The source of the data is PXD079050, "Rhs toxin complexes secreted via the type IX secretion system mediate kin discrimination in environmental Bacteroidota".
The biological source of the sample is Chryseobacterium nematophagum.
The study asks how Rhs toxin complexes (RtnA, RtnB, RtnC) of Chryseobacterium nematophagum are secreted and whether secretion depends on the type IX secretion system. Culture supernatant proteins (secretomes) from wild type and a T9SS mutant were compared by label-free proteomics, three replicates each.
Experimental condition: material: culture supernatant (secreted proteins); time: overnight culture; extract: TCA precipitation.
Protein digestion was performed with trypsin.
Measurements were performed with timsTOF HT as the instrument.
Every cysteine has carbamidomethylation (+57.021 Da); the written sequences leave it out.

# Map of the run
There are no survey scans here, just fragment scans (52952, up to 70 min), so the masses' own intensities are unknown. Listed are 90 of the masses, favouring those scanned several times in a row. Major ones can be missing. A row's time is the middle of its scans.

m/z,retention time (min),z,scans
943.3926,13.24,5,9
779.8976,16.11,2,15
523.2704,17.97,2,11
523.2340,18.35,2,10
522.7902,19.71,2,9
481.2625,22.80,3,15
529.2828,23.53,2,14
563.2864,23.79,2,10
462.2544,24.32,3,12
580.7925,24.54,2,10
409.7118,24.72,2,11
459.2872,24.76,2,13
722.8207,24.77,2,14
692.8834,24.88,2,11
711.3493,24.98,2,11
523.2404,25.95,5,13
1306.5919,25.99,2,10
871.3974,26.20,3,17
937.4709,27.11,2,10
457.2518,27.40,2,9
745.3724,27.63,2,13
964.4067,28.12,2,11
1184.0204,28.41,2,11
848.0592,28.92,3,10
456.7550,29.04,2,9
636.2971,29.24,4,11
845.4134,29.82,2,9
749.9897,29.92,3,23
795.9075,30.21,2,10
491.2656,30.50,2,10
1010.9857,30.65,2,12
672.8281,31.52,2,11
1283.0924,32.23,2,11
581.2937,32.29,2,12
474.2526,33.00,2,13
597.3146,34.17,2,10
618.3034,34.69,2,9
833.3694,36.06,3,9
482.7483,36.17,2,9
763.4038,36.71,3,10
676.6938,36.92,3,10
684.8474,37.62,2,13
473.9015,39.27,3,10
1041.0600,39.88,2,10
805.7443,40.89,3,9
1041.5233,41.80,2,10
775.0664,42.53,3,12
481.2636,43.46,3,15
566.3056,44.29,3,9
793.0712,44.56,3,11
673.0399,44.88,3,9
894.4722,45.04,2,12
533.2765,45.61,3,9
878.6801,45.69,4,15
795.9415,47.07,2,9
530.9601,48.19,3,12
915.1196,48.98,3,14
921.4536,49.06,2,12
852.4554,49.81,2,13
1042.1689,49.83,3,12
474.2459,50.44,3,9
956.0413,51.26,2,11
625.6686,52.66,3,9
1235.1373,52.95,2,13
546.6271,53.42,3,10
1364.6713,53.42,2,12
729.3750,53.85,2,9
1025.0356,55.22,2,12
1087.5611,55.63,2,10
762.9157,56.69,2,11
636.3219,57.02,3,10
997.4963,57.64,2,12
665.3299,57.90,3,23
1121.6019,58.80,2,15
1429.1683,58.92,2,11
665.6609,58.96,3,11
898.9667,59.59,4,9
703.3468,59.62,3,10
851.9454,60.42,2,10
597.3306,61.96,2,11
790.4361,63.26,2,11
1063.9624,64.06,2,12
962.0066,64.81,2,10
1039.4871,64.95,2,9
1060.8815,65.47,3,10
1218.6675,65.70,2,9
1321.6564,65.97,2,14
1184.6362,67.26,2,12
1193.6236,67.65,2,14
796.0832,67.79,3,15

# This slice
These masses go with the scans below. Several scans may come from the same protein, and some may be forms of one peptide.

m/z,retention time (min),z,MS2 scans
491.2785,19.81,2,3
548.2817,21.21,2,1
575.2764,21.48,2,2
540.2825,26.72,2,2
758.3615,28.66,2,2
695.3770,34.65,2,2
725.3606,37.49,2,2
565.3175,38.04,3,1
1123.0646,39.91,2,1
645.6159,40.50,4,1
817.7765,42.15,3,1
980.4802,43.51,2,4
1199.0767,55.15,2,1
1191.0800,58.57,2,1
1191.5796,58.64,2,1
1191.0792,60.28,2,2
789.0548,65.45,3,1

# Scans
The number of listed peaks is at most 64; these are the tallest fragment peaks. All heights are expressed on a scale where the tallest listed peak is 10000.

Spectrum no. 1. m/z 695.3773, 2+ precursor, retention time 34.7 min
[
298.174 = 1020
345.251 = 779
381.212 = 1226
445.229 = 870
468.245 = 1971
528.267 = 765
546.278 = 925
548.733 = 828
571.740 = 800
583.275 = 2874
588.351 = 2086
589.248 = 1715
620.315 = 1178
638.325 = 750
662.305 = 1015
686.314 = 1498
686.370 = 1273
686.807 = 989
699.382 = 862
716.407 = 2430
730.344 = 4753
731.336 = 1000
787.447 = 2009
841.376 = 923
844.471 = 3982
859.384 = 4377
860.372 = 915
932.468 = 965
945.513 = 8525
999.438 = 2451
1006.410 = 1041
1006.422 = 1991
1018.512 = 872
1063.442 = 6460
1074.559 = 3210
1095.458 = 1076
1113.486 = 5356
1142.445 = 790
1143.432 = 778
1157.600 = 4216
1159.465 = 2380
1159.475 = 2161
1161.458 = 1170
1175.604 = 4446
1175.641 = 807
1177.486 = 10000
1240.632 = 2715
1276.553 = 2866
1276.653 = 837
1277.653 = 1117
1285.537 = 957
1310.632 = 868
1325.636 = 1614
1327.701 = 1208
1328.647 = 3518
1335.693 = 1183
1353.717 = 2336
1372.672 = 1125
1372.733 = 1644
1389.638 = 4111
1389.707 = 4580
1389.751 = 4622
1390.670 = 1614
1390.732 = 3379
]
Proposed peptide: LTTETGAQGWVVK (near certain, 99%)
Source protein: Succinate--CoA ligase [ADP-forming] subunit beta (sucC, A0A3M7L5H1)
Peak assignments:
m/z 298.174: b3-H2O
m/z 345.251: y3
m/z 445.229: b4
m/z 528.267: b5-H2O
m/z 546.278: b5
m/z 588.351: y5
m/z 686.370: parent-H2O 2+
m/z 699.382: y6-NH3
m/z 716.407: y6
m/z 787.447: y7
m/z 844.471: y8
m/z 945.513: y9
m/z 1074.559: y10
m/z 1157.600: y11-H2O
m/z 1175.604: y11
m/z 1276.653: y12
m/z 1277.653: y12 13C
Probably mixed in: LVNGM[+15.9949]EFDSSFK/2 at m/z 695.32, with y3 381.212, y4 468.245, y5 583.275, y6 730.344, y7 859.384, y8 1006.422, y9 1063.442, y10 1177.486, y11 1276.553

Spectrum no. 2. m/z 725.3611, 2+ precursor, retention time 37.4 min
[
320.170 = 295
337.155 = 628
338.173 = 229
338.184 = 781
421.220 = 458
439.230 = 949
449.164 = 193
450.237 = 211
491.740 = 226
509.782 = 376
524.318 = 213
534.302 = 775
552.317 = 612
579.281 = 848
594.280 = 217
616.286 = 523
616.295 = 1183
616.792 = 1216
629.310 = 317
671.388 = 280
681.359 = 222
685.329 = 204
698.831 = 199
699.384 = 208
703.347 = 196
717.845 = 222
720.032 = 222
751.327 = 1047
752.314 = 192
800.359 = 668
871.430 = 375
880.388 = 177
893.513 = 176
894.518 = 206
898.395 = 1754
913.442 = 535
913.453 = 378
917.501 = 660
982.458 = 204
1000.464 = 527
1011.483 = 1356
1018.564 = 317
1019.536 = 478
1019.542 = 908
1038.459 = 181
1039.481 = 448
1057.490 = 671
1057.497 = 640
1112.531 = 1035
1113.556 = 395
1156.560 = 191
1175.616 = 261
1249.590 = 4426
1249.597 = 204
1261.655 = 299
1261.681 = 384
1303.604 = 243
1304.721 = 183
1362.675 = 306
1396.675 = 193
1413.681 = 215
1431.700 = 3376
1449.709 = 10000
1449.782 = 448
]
Proposed peptide: SLHTLFSDELCK (likely, 75%)
Peak assignments:
m/z 320.170: b3-H2O
m/z 338.184: b3
m/z 421.220: b4-H2O
m/z 439.230: b4
m/z 524.318: a5
m/z 534.302: b5-H2O
m/z 552.317: b5
m/z 616.295: y10-H2O 2+
m/z 616.792: y10-H2O 2+ 13C
m/z 671.388: a6
m/z 699.384: b6
m/z 751.327: y6
m/z 880.388: y7-H2O
m/z 898.395: y7
m/z 1011.483: y8
m/z 1112.531: y9
m/z 1249.590: y10
m/z 1303.604: b11
m/z 1362.675: y11
m/z 1449.709: parent

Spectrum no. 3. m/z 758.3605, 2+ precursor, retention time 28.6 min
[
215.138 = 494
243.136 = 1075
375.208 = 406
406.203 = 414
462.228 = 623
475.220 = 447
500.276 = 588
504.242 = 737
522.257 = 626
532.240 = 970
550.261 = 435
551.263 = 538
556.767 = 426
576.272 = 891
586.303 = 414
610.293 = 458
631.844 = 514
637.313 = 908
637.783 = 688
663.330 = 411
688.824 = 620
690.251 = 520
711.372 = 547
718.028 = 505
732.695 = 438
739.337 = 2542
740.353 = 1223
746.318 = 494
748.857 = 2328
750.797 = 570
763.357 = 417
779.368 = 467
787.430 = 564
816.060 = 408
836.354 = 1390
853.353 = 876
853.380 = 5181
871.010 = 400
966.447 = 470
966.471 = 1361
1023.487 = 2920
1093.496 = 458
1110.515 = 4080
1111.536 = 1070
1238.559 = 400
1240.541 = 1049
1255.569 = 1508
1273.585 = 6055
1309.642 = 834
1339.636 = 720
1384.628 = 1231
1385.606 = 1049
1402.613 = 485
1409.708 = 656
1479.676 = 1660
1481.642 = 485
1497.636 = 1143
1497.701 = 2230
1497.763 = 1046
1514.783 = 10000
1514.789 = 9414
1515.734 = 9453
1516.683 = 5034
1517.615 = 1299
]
Proposed peptide: IEYSGINYNSNNK (near certain, 99%)
Source protein: Multidrug transporter (D1632_07335, A0A3M7LD96)
Peak assignments:
m/z 215.138: a2
m/z 243.136: b2
m/z 406.203: b3
m/z 462.228: y4
m/z 475.220: b4-H2O
m/z 522.257: a5
m/z 532.240: b5-H2O
m/z 550.261: b5
m/z 576.272: y5
m/z 663.330: b6
m/z 739.337: y6
m/z 836.354: y7-NH3
m/z 853.380: y7
m/z 966.471: y8
m/z 1023.487: y9
m/z 1093.496: y10-NH3
m/z 1110.515: y10
m/z 1255.569: b11
m/z 1273.585: y11
m/z 1384.628: y12-H2O
m/z 1385.606: y12-NH3
m/z 1402.613: y12

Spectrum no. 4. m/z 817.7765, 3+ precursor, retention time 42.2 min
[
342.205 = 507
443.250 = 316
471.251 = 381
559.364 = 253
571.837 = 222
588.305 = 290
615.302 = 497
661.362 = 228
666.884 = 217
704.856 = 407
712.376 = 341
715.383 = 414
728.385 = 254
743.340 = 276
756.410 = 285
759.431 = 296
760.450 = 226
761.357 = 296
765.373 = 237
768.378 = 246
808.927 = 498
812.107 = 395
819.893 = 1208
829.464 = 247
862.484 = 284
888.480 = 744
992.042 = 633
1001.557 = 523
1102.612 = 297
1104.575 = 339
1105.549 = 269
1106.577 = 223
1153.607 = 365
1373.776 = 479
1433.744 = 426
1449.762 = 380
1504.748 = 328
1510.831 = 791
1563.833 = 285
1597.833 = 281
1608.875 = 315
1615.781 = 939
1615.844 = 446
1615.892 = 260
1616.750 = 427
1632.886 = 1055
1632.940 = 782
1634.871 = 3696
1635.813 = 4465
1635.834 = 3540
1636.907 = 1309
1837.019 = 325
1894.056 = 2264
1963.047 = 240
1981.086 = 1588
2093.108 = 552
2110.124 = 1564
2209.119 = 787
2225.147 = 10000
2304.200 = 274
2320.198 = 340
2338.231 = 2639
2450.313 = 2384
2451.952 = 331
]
Proposed peptide: IIDESGLNVHSAITLEEAANKVK (near certain, 99%)
Source protein: Succinate--CoA ligase [ADP-forming] subunit beta (sucC, A0A3M7L5H1)
Peak assignments:
m/z 342.205: b3
m/z 443.250: a4
m/z 471.251: b4
m/z 559.364: y5
m/z 615.302: b6
m/z 728.385: b7
m/z 759.431: y7
m/z 812.107: parent-NH3 3+
m/z 862.484: y16 2+
m/z 888.480: y8
m/z 1001.557: y9
m/z 1102.612: y10
m/z 1104.575: y21-NH3 2+
m/z 1373.776: y13
m/z 1433.744: b14-NH3
m/z 1510.831: y14
m/z 1563.833: b15
m/z 1837.019: y17
m/z 1894.056: y18
m/z 1963.047: y19-H2O
m/z 1981.086: y19
m/z 2093.108: y20-NH3
m/z 2110.124: y20
m/z 2225.147: y21
m/z 2320.198: y22-H2O
m/z 2338.231: y22

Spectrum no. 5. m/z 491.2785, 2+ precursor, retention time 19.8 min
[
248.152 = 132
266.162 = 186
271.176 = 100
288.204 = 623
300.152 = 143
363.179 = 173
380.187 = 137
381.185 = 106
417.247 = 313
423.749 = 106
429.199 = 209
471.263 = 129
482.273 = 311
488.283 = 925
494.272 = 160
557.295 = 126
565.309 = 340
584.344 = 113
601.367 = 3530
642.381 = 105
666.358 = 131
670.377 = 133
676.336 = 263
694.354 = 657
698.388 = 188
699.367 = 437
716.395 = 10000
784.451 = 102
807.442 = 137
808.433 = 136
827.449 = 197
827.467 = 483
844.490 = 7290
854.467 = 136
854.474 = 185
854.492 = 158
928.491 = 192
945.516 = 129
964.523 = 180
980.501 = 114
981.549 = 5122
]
Proposed peptide: HKDLAELR (near certain, 99%)
Source protein: Succinate--CoA ligase [ADP-forming] subunit beta (sucC, A0A3M7L5H1)
Peak assignments:
m/z 248.152: b2-H2O
m/z 266.162: b2
m/z 271.176: y2-NH3
m/z 288.204: y2
m/z 363.179: b3-H2O
m/z 381.185: b3
m/z 417.247: y3
m/z 429.199: DLAE internal
m/z 482.273: parent-H2O 2+
m/z 488.283: y4
m/z 494.272: b4
m/z 565.309: b5
m/z 584.344: y5-NH3
m/z 601.367: y5
m/z 666.358: a6
m/z 676.336: b6-H2O
m/z 694.354: b6
m/z 698.388: y6-H2O
m/z 699.367: y6-NH3
m/z 716.395: y6
m/z 807.442: b7
m/z 827.467: y7-NH3
m/z 844.490: y7
m/z 981.549: parent

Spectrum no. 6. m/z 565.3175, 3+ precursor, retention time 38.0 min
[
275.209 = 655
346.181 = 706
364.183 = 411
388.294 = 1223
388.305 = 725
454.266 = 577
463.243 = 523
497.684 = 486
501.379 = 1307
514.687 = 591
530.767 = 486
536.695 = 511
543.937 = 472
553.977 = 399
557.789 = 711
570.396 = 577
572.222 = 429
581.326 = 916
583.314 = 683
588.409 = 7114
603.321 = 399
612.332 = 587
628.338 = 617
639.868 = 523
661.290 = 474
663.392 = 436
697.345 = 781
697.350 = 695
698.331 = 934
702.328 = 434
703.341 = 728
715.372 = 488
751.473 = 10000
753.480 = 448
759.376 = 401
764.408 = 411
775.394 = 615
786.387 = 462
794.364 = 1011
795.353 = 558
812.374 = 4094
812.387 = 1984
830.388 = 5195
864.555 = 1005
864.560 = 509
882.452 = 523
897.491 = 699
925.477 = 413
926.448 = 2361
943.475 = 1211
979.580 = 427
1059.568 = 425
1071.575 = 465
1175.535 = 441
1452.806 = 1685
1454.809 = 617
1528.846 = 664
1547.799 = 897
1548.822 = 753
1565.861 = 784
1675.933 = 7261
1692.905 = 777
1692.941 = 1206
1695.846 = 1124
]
Proposed peptide: QLKTEDDIYSILKK (near certain, 99%)
Source protein: Methylmalonyl-CoA mutase (D1631_11635, A0A3M7TJU8)
Peak assignments:
m/z 275.209: y2
m/z 388.294: y3
m/z 454.266: b4-NH3
m/z 463.243: b8-H2O 2+
m/z 501.379: y4
m/z 570.396: y5-H2O
m/z 583.314: b5-NH3
m/z 588.409: y5
m/z 603.321: y10-H2O 2+
m/z 612.332: y10 2+
m/z 697.350: b6-H2O
m/z 698.331: b6-NH3
m/z 715.372: b6
m/z 751.473: y6
m/z 812.374: b7-H2O
m/z 830.388: b7
m/z 864.555: y7
m/z 925.477: b8-H2O
m/z 926.448: b8-NH3
m/z 943.475: b8
m/z 979.580: y8
m/z 1452.806: y12
m/z 1565.861: y13

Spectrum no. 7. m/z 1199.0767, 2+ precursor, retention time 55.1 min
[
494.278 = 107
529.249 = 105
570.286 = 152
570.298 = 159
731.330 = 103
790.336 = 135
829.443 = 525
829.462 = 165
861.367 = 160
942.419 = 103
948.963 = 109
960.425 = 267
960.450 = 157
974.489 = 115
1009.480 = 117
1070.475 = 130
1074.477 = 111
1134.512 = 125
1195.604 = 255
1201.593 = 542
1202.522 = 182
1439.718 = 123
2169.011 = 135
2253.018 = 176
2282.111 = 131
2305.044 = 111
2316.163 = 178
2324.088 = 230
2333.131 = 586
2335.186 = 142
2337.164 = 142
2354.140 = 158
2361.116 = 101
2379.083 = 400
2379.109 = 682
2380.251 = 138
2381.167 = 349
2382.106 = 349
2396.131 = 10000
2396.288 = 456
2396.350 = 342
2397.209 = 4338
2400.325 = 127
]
Proposed peptide: LDGNVACMVNGAGLAM[+15.9949]ATM[+15.9949]DIIK (very likely, 90%)
Source protein: Succinate--CoA ligase [ADP-forming] subunit beta (sucC, A0A3M7L5H1)
Peak assignments:
m/z 570.286: b6
m/z 942.419: b9-H2O
m/z 960.425: b9
m/z 1074.477: b10
m/z 1195.604: y11
m/z 1202.522: b12
m/z 2169.011: y21

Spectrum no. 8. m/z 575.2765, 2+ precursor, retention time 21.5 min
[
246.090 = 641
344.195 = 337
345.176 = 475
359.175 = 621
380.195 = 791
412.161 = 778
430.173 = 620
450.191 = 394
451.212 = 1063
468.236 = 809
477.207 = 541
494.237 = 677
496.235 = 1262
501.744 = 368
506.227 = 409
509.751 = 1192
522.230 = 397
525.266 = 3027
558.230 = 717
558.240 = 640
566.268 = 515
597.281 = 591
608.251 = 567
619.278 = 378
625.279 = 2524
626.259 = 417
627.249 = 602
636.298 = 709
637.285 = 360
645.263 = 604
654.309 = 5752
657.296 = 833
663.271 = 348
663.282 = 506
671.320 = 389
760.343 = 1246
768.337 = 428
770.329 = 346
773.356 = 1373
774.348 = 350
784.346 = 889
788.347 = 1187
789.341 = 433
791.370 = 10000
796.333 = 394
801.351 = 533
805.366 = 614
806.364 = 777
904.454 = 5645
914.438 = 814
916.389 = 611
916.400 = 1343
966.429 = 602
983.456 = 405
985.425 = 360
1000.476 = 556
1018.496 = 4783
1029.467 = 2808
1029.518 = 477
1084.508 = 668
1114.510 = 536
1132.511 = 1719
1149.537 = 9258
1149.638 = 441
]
Proposed peptide: MNLHEYQSK (near certain, 99%)
Source protein: Succinate--CoA ligase [ADP-forming] subunit beta (sucC, A0A3M7L5H1)
Peak assignments:
m/z 246.090: b2
m/z 344.195: y3-H2O
m/z 345.176: y3-NH3
m/z 359.175: b3
m/z 380.195: LHE internal
m/z 412.161: HEY-H2O internal
m/z 430.173: HEY internal
m/z 450.191: b7-NH3 2+
m/z 468.236: a4
m/z 494.237: NLHE internal
m/z 496.235: b4
m/z 509.751: y8 2+
m/z 525.266: y4
m/z 558.230: HEYQ internal
m/z 566.268: parent-H2O 2+
m/z 597.281: a5
m/z 608.251: b5-NH3
m/z 625.279: b5
m/z 636.298: y5-H2O
m/z 637.285: y5-NH3
m/z 654.309: y5
m/z 760.343: a6
m/z 770.329: b6-H2O
m/z 773.356: y6-H2O
m/z 774.348: y6-NH3
m/z 788.347: b6
m/z 791.370: y6
m/z 904.454: y7
m/z 916.400: b7
m/z 985.425: b8-H2O
m/z 1000.476: y8-H2O
m/z 1018.496: y8
m/z 1149.537: parent

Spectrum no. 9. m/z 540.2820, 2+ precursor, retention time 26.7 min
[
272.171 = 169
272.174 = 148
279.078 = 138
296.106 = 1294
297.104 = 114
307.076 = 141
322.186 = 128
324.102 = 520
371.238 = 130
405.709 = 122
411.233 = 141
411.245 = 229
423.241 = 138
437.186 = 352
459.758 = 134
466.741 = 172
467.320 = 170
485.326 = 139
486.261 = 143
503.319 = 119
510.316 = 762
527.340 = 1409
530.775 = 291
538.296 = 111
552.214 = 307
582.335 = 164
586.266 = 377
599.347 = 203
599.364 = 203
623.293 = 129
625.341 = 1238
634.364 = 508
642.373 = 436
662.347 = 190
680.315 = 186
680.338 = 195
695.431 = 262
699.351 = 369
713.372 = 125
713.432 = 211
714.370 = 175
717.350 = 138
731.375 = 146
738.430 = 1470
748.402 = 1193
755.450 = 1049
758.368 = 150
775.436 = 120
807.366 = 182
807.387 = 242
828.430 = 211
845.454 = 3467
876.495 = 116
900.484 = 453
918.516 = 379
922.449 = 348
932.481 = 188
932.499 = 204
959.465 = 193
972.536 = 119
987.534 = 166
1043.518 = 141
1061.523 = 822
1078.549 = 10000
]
Proposed peptide: FSPNMDKLK (near certain, 99%)
Source protein: Succinate--CoA ligase [ADP-forming] subunit beta (sucC, A0A3M7L5H1)
Peak assignments:
m/z 466.741: y8 2+
m/z 503.319: y4
m/z 634.364: y5
m/z 731.375: y6-NH3
m/z 748.402: y6
m/z 828.430: y7-NH3
m/z 845.454: y7
m/z 932.481: y8

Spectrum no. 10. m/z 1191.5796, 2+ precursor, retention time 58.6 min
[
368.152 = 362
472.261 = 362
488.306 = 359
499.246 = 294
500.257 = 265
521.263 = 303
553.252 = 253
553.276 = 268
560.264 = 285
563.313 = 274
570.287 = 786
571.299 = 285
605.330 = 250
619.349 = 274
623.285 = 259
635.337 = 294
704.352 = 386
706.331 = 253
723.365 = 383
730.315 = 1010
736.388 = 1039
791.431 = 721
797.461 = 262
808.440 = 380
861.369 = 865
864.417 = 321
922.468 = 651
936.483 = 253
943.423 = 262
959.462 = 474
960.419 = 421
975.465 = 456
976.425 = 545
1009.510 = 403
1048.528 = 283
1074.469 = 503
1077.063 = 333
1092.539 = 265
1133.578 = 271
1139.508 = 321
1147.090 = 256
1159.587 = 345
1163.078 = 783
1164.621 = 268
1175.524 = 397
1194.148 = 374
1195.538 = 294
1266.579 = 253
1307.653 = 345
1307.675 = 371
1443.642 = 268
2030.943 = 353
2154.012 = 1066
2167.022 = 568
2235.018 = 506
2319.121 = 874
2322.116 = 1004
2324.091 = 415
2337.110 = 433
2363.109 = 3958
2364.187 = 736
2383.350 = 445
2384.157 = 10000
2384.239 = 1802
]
Proposed peptide: LDGNVACMVNGAGLAM[+15.9949]ATMDIIK via the M+1 peak (likely, 65%) or LDGNVACMVNGAGLAMATM[+15.9949]DIIK via the M+1 peak (long shot, 35%)
The peaks do not settle the modification site.
Source protein: Succinate--CoA ligase [ADP-forming] subunit beta (sucC, A0A3M7L5H1)
Peak assignments for the first candidate:
m/z 488.306: y4
m/z 499.246: b5
m/z 553.252: b6-NH3
m/z 570.287: b6
m/z 619.349: y5
m/z 730.315: b7
m/z 791.431: y7
m/z 861.369: b8
m/z 960.419: b9
m/z 1009.510: y9
m/z 1074.469: b10
m/z 1307.675: y13
m/z 2235.018: b22

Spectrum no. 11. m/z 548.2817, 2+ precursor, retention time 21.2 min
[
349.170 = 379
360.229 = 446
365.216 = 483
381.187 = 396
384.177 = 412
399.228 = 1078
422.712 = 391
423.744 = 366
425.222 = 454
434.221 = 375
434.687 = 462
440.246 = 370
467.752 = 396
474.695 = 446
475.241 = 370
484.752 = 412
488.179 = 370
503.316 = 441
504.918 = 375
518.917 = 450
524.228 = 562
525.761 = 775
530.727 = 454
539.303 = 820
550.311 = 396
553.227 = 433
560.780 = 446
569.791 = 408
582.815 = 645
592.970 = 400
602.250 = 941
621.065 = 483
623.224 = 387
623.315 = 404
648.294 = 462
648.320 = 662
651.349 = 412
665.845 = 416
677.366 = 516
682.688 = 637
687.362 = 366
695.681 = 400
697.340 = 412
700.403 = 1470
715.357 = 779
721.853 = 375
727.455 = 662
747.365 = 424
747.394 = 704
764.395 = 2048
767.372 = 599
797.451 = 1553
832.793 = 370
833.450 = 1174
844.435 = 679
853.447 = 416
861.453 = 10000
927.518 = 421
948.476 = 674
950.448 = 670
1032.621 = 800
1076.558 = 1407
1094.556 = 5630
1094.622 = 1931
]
Compared with scan 9, the neutral mass is about 16.00 Da heavier. Recurring here: scan 9's y4. Moved by the same mass: scan 9's y6 to 764.395, y7 to 861.453, y8 to 948.476.
Proposed peptide: FSPNM[+15.9949]DKLK (very likely, 95%)
Source protein: Succinate--CoA ligase [ADP-forming] subunit beta (sucC, A0A3M7L5H1)
Peak assignments:
m/z 422.712: y7-NH3 2+
m/z 503.316: y4
m/z 700.403: y6-CH4SO
m/z 747.365: y6-NH3
m/z 764.395: y6
m/z 797.451: y7-CH4SO
m/z 844.435: y7-NH3
m/z 861.453: y7
m/z 948.476: y8

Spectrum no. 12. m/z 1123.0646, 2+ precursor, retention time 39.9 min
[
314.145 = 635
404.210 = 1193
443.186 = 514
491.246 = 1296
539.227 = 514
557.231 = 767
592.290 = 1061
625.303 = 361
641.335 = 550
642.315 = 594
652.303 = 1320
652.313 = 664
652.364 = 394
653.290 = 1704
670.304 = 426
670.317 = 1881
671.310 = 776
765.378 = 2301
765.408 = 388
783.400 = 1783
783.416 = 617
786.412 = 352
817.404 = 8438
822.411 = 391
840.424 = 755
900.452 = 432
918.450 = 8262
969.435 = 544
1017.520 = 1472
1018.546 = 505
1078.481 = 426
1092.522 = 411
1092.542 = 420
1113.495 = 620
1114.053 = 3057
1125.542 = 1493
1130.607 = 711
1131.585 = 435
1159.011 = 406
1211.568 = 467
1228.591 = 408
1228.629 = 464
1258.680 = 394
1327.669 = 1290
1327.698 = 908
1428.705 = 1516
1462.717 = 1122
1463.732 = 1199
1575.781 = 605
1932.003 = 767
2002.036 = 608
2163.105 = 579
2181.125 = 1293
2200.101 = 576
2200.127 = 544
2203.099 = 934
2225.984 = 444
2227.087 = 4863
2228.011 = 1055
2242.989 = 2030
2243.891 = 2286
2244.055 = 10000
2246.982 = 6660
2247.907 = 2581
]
Proposed peptide: ENAQNIIGM[+15.9949]QLVTPQTSAEGK (near certain, 99%)
Source protein: Succinate--CoA ligase [ADP-forming] subunit beta (sucC, A0A3M7L5H1)
Peak assignments:
m/z 314.145: NAQ internal
m/z 404.210: y4
m/z 443.186: b4
m/z 491.246: y5
m/z 539.227: b5-H2O
m/z 557.231: b5
m/z 592.290: y6
m/z 652.303: b6-H2O
m/z 653.290: b6-NH3
m/z 670.317: b6
m/z 765.378: b7-H2O
m/z 783.400: b7
m/z 817.404: y8
m/z 822.411: b8-H2O
m/z 840.424: b8
m/z 900.452: y9-H2O
m/z 918.450: y9
m/z 969.435: b9-H2O
m/z 1017.520: y10
m/z 1114.053: parent-H2O 2+
m/z 1130.607: y11
m/z 1211.568: b11-NH3
m/z 1228.591: b11
m/z 1258.680: y12
m/z 1327.669: b12
m/z 1428.705: b13
m/z 1462.717: y14
m/z 1463.732: y14 13C
m/z 1575.781: y15
m/z 2002.036: y19

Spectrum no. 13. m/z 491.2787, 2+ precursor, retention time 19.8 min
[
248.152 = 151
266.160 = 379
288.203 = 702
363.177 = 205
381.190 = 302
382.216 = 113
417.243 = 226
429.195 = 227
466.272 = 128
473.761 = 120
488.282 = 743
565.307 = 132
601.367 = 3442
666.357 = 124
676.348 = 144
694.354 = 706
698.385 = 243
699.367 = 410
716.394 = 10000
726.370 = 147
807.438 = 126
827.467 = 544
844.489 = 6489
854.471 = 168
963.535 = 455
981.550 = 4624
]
The same precursor as scan 5 and at about the same time. Recurring here: scan 5's b6, b7, y2, y3, y4, y5, y6 and y7.
Proposed peptide: HKDLAELR (near certain, 99%)
Source protein: Succinate--CoA ligase [ADP-forming] subunit beta (sucC, A0A3M7L5H1)
Peak assignments:
m/z 248.152: b2-H2O
m/z 266.160: b2
m/z 288.203: y2
m/z 363.177: b3-H2O
m/z 381.190: b3
m/z 417.243: y3
m/z 429.195: DLAE internal
m/z 488.282: y4
m/z 565.307: b5
m/z 601.367: y5
m/z 666.357: a6
m/z 676.348: b6-H2O
m/z 694.354: b6
m/z 698.385: y6-H2O
m/z 699.367: y6-NH3
m/z 716.394: y6
m/z 807.438: b7
m/z 827.467: y7-NH3
m/z 844.489: y7
m/z 981.550: parent

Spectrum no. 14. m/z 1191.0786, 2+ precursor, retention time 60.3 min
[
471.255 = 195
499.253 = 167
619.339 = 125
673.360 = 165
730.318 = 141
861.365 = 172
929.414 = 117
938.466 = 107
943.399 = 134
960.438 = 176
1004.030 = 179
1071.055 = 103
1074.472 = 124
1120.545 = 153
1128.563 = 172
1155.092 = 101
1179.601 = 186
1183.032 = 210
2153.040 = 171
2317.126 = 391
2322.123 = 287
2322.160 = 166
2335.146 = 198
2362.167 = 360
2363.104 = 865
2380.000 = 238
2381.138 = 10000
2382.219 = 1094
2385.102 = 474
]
Relative to scan 7, this peptide measures about 16.00 Da lighter. Shared peaks include scan 7's b9 and b10. Shifted by that mass: scan 7's y11 to 1179.601, y21 to 2153.040.
Proposed peptide: LDGNVACMVNGAGLAM[+15.9949]ATMDIIK (likely, 70%) or LDGNVACMVNGAGLAMATM[+15.9949]DIIK (long shot, 20%)
The peaks do not settle the modification site.
Source protein: Succinate--CoA ligase [ADP-forming] subunit beta (sucC, A0A3M7L5H1)
Peak assignments for the first candidate:
m/z 471.255: a5
m/z 499.253: b5
m/z 619.339: y5
m/z 730.318: b7
m/z 861.365: b8
m/z 938.466: y8
m/z 943.399: b9-NH3
m/z 960.438: b9
m/z 1074.472: b10
m/z 1179.601: y11
m/z 2153.040: y21
m/z 2381.138: parent

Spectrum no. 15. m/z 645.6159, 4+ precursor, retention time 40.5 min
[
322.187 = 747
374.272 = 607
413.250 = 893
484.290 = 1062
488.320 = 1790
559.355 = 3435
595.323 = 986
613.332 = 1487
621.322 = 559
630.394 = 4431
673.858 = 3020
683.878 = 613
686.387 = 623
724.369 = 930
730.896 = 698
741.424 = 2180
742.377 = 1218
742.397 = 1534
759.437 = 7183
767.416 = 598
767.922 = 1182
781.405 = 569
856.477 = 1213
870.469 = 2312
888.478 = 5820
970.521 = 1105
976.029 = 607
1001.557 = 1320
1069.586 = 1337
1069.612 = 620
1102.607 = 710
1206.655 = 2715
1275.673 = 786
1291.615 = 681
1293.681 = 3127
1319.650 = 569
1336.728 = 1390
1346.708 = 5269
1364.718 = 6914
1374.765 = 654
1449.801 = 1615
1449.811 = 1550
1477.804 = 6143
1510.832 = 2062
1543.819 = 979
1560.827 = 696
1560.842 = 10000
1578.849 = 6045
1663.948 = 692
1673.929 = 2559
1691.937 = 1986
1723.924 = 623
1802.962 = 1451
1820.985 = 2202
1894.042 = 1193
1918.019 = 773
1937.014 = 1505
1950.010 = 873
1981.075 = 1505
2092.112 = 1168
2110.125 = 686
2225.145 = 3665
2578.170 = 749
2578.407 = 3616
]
Against scan 4, the neutral mass is about 128.13 Da heavier. The peaks in common include that scan's y8, y9, y10, y14, y18, y19, y20 and y21. Shifted by that mass: scan 4's b15 to 1691.937 (b16 here).
Proposed peptide: KIIDESGLNVHSAITLEEAANKVK (very likely, 90%)
Source protein: Succinate--CoA ligase [ADP-forming] subunit beta (sucC, A0A3M7L5H1)
Peak assignments:
m/z 374.272: y3
m/z 413.250: ANKV internal
m/z 488.320: y4
m/z 559.355: y5
m/z 630.394: y6
m/z 673.858: b13-H2O 2+
m/z 730.896: b14-NH3 2+
m/z 741.424: y7-H2O
m/z 759.437: y7
m/z 856.477: b8
m/z 870.469: y8-H2O
m/z 888.478: y8
m/z 970.521: b9
m/z 1001.557: y9
m/z 1069.586: b10
m/z 1102.607: y10
m/z 1206.655: b11
m/z 1275.673: b12-H2O
m/z 1293.681: b12
m/z 1336.728: a13
m/z 1346.708: b13-H2O
m/z 1364.718: b13
m/z 1449.811: a14
m/z 1477.804: b14
m/z 1510.832: y14
m/z 1560.842: b15-H2O
m/z 1578.849: b15
m/z 1663.948: a16
m/z 1673.929: b16-H2O
m/z 1691.937: b16
m/z 1723.924: y16
m/z 1802.962: b17-H2O
m/z 1820.985: b17
m/z 1894.042: y18
m/z 1950.010: b18
m/z 1981.075: y19
m/z 2092.112: b20
m/z 2110.125: y20
m/z 2225.145: y21

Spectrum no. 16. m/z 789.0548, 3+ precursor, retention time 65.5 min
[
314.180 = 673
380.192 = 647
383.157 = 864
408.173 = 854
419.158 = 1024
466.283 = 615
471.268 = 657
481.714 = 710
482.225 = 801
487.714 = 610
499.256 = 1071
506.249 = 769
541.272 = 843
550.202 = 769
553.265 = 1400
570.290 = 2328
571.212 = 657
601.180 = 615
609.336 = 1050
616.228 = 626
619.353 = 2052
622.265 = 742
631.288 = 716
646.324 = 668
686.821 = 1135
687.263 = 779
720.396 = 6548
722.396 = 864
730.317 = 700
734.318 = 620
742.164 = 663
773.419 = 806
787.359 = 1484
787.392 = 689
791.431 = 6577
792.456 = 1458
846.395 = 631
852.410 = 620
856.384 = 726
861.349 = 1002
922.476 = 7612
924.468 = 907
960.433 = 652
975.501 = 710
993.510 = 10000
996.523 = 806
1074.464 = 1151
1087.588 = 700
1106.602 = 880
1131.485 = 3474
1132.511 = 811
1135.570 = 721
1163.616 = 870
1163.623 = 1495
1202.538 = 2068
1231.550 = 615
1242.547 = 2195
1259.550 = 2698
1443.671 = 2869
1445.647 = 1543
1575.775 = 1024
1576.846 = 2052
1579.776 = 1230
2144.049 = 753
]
Against scan 7, the neutral mass is about 32.00 Da lighter. Recurring here: scan 7's b6, b9, b10 and b12. Shifted by that mass: scan 7's y11 to 1163.616.
Proposed peptide: LDGNVACMVNGAGLAMATMDIIK (near certain, 99%)
Source protein: Succinate--CoA ligase [ADP-forming] subunit beta (sucC, A0A3M7L5H1)
Peak assignments:
m/z 383.157: b4-NH3
m/z 419.158: ATMD internal
m/z 482.225: b5-NH3
m/z 499.256: b5
m/z 553.265: b6-NH3
m/z 570.290: b6
m/z 619.353: y5
m/z 720.396: y6
m/z 730.317: b7
m/z 773.419: y7-H2O
m/z 791.431: y7
m/z 861.349: b8
m/z 922.476: y8
m/z 960.433: b9
m/z 975.501: y9-H2O
m/z 993.510: y9
m/z 1074.464: b10
m/z 1106.602: y10
m/z 1131.485: b11
m/z 1163.616: y11
m/z 1202.538: b12
m/z 1231.550: a13
m/z 1242.547: b13-NH3
m/z 1259.550: b13
m/z 1443.671: b15

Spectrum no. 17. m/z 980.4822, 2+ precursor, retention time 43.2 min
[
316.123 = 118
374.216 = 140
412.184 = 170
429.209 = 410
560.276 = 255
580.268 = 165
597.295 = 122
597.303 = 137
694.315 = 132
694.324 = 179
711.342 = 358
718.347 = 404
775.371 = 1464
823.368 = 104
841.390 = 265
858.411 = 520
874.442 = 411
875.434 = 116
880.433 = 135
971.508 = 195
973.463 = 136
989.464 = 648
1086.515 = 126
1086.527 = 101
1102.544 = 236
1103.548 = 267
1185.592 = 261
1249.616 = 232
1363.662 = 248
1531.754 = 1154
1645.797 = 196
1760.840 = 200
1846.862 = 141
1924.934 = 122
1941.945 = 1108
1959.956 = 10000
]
Proposed peptide: LSGGNPANFLDVGGTADAQR (near certain, 99%)
Source protein: Succinate--CoA ligase [ADP-forming] subunit beta (sucC, A0A3M7L5H1)
Peak assignments:
m/z 374.216: y3
m/z 412.184: b5-NH3
m/z 429.209: b5
m/z 560.276: y5
m/z 580.268: b7-NH3
m/z 597.303: b7
m/z 694.315: b8-NH3
m/z 711.342: b8
m/z 718.347: y7
m/z 775.371: y8
m/z 841.390: b9-NH3
m/z 858.411: b9
m/z 874.442: y9
m/z 880.433: y18 2+
m/z 971.508: b10
m/z 989.464: y10
m/z 1086.527: b11
m/z 1102.544: y11
m/z 1103.548: y11 13C
m/z 1185.592: b12
m/z 1249.616: y12
m/z 1363.662: y13
m/z 1531.754: y15
m/z 1645.797: y16
m/z 1846.862: y19
m/z 1959.956: parent

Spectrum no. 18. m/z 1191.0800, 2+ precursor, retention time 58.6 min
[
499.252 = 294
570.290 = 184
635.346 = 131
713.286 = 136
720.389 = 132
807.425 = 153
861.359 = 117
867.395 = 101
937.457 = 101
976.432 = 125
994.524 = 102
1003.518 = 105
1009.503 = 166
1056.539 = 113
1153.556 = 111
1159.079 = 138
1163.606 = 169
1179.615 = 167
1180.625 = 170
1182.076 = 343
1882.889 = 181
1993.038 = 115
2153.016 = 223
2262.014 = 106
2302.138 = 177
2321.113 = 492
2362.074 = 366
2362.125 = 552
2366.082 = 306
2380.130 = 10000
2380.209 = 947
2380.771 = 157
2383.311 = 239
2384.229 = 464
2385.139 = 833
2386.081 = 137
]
Against scan 7, this peptide measures about 15.99 Da lighter. The peaks in common include that scan's b6. Moved by the same mass: that scan's y11 to 1179.615, y21 to 2153.016.
Proposed peptide: LDGNVACMVNGAGLAMATM[+15.9949]DIIK (very likely, 85%)
Source protein: Succinate--CoA ligase [ADP-forming] subunit beta (sucC, A0A3M7L5H1)
Peak assignments:
m/z 499.252: b5
m/z 570.290: b6
m/z 635.346: y5
m/z 713.286: b7-NH3
m/z 807.425: y7
m/z 861.359: b8
m/z 1009.503: y9
m/z 1179.615: y11
m/z 1180.625: y11 13C
m/z 1182.076: parent-H2O 2+
m/z 1882.889: y18
m/z 2153.016: y21

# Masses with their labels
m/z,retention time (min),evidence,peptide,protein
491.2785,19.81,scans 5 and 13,HKDLAELR,sucC
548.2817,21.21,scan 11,FSPNM[+15.9949]DKLK,sucC
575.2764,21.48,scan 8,MNLHEYQSK,sucC
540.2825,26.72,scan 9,FSPNMDKLK,sucC
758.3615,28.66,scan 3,IEYSGINYNSNNK,Multidrug transporter (A0A3M7LD96)
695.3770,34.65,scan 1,LTTETGAQGWVVK,sucC
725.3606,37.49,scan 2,SLHTLFSDELCK (uncertain),-
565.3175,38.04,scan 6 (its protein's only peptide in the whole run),QLKTEDDIYSILKK,Methylmalonyl-CoA mutase (A0A3M7TJU8) (rests on one peptide)
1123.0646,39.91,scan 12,ENAQNIIGM[+15.9949]QLVTPQTSAEGK,sucC
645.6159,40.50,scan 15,KIIDESGLNVHSAITLEEAANKVK,sucC
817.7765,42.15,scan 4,IIDESGLNVHSAITLEEAANKVK,sucC
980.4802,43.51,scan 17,LSGGNPANFLDVGGTADAQR,sucC
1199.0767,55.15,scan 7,LDGNVACMVNGAGLAM[+15.9949]ATM[+15.9949]DIIK,sucC
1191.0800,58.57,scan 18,LDGNVACMVNGAGLAMATM[+15.9949]DIIK,sucC
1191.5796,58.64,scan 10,LDGNVACMVNGAGLAM[+15.9949]ATMDIIK via the M+1 peak (site uncertain),sucC
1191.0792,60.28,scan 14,LDGNVACMVNGAGLAM[+15.9949]ATMDIIK (site uncertain),sucC
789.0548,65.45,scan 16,LDGNVACMVNGAGLAMATMDIIK,sucC

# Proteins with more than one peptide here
- Scans 1, 4, 5, 7, 8, 9, 10, 11, 12, 13, 14, 15, 16, 17 and 18: 9 peptides of Succinate--CoA ligase [ADP-forming] subunit beta (sucC, A0A3M7L5H1). These scans cover residues 1-9, 38-50, 66-95, 235-242, 264-306 and 369-392 of its 396 residues.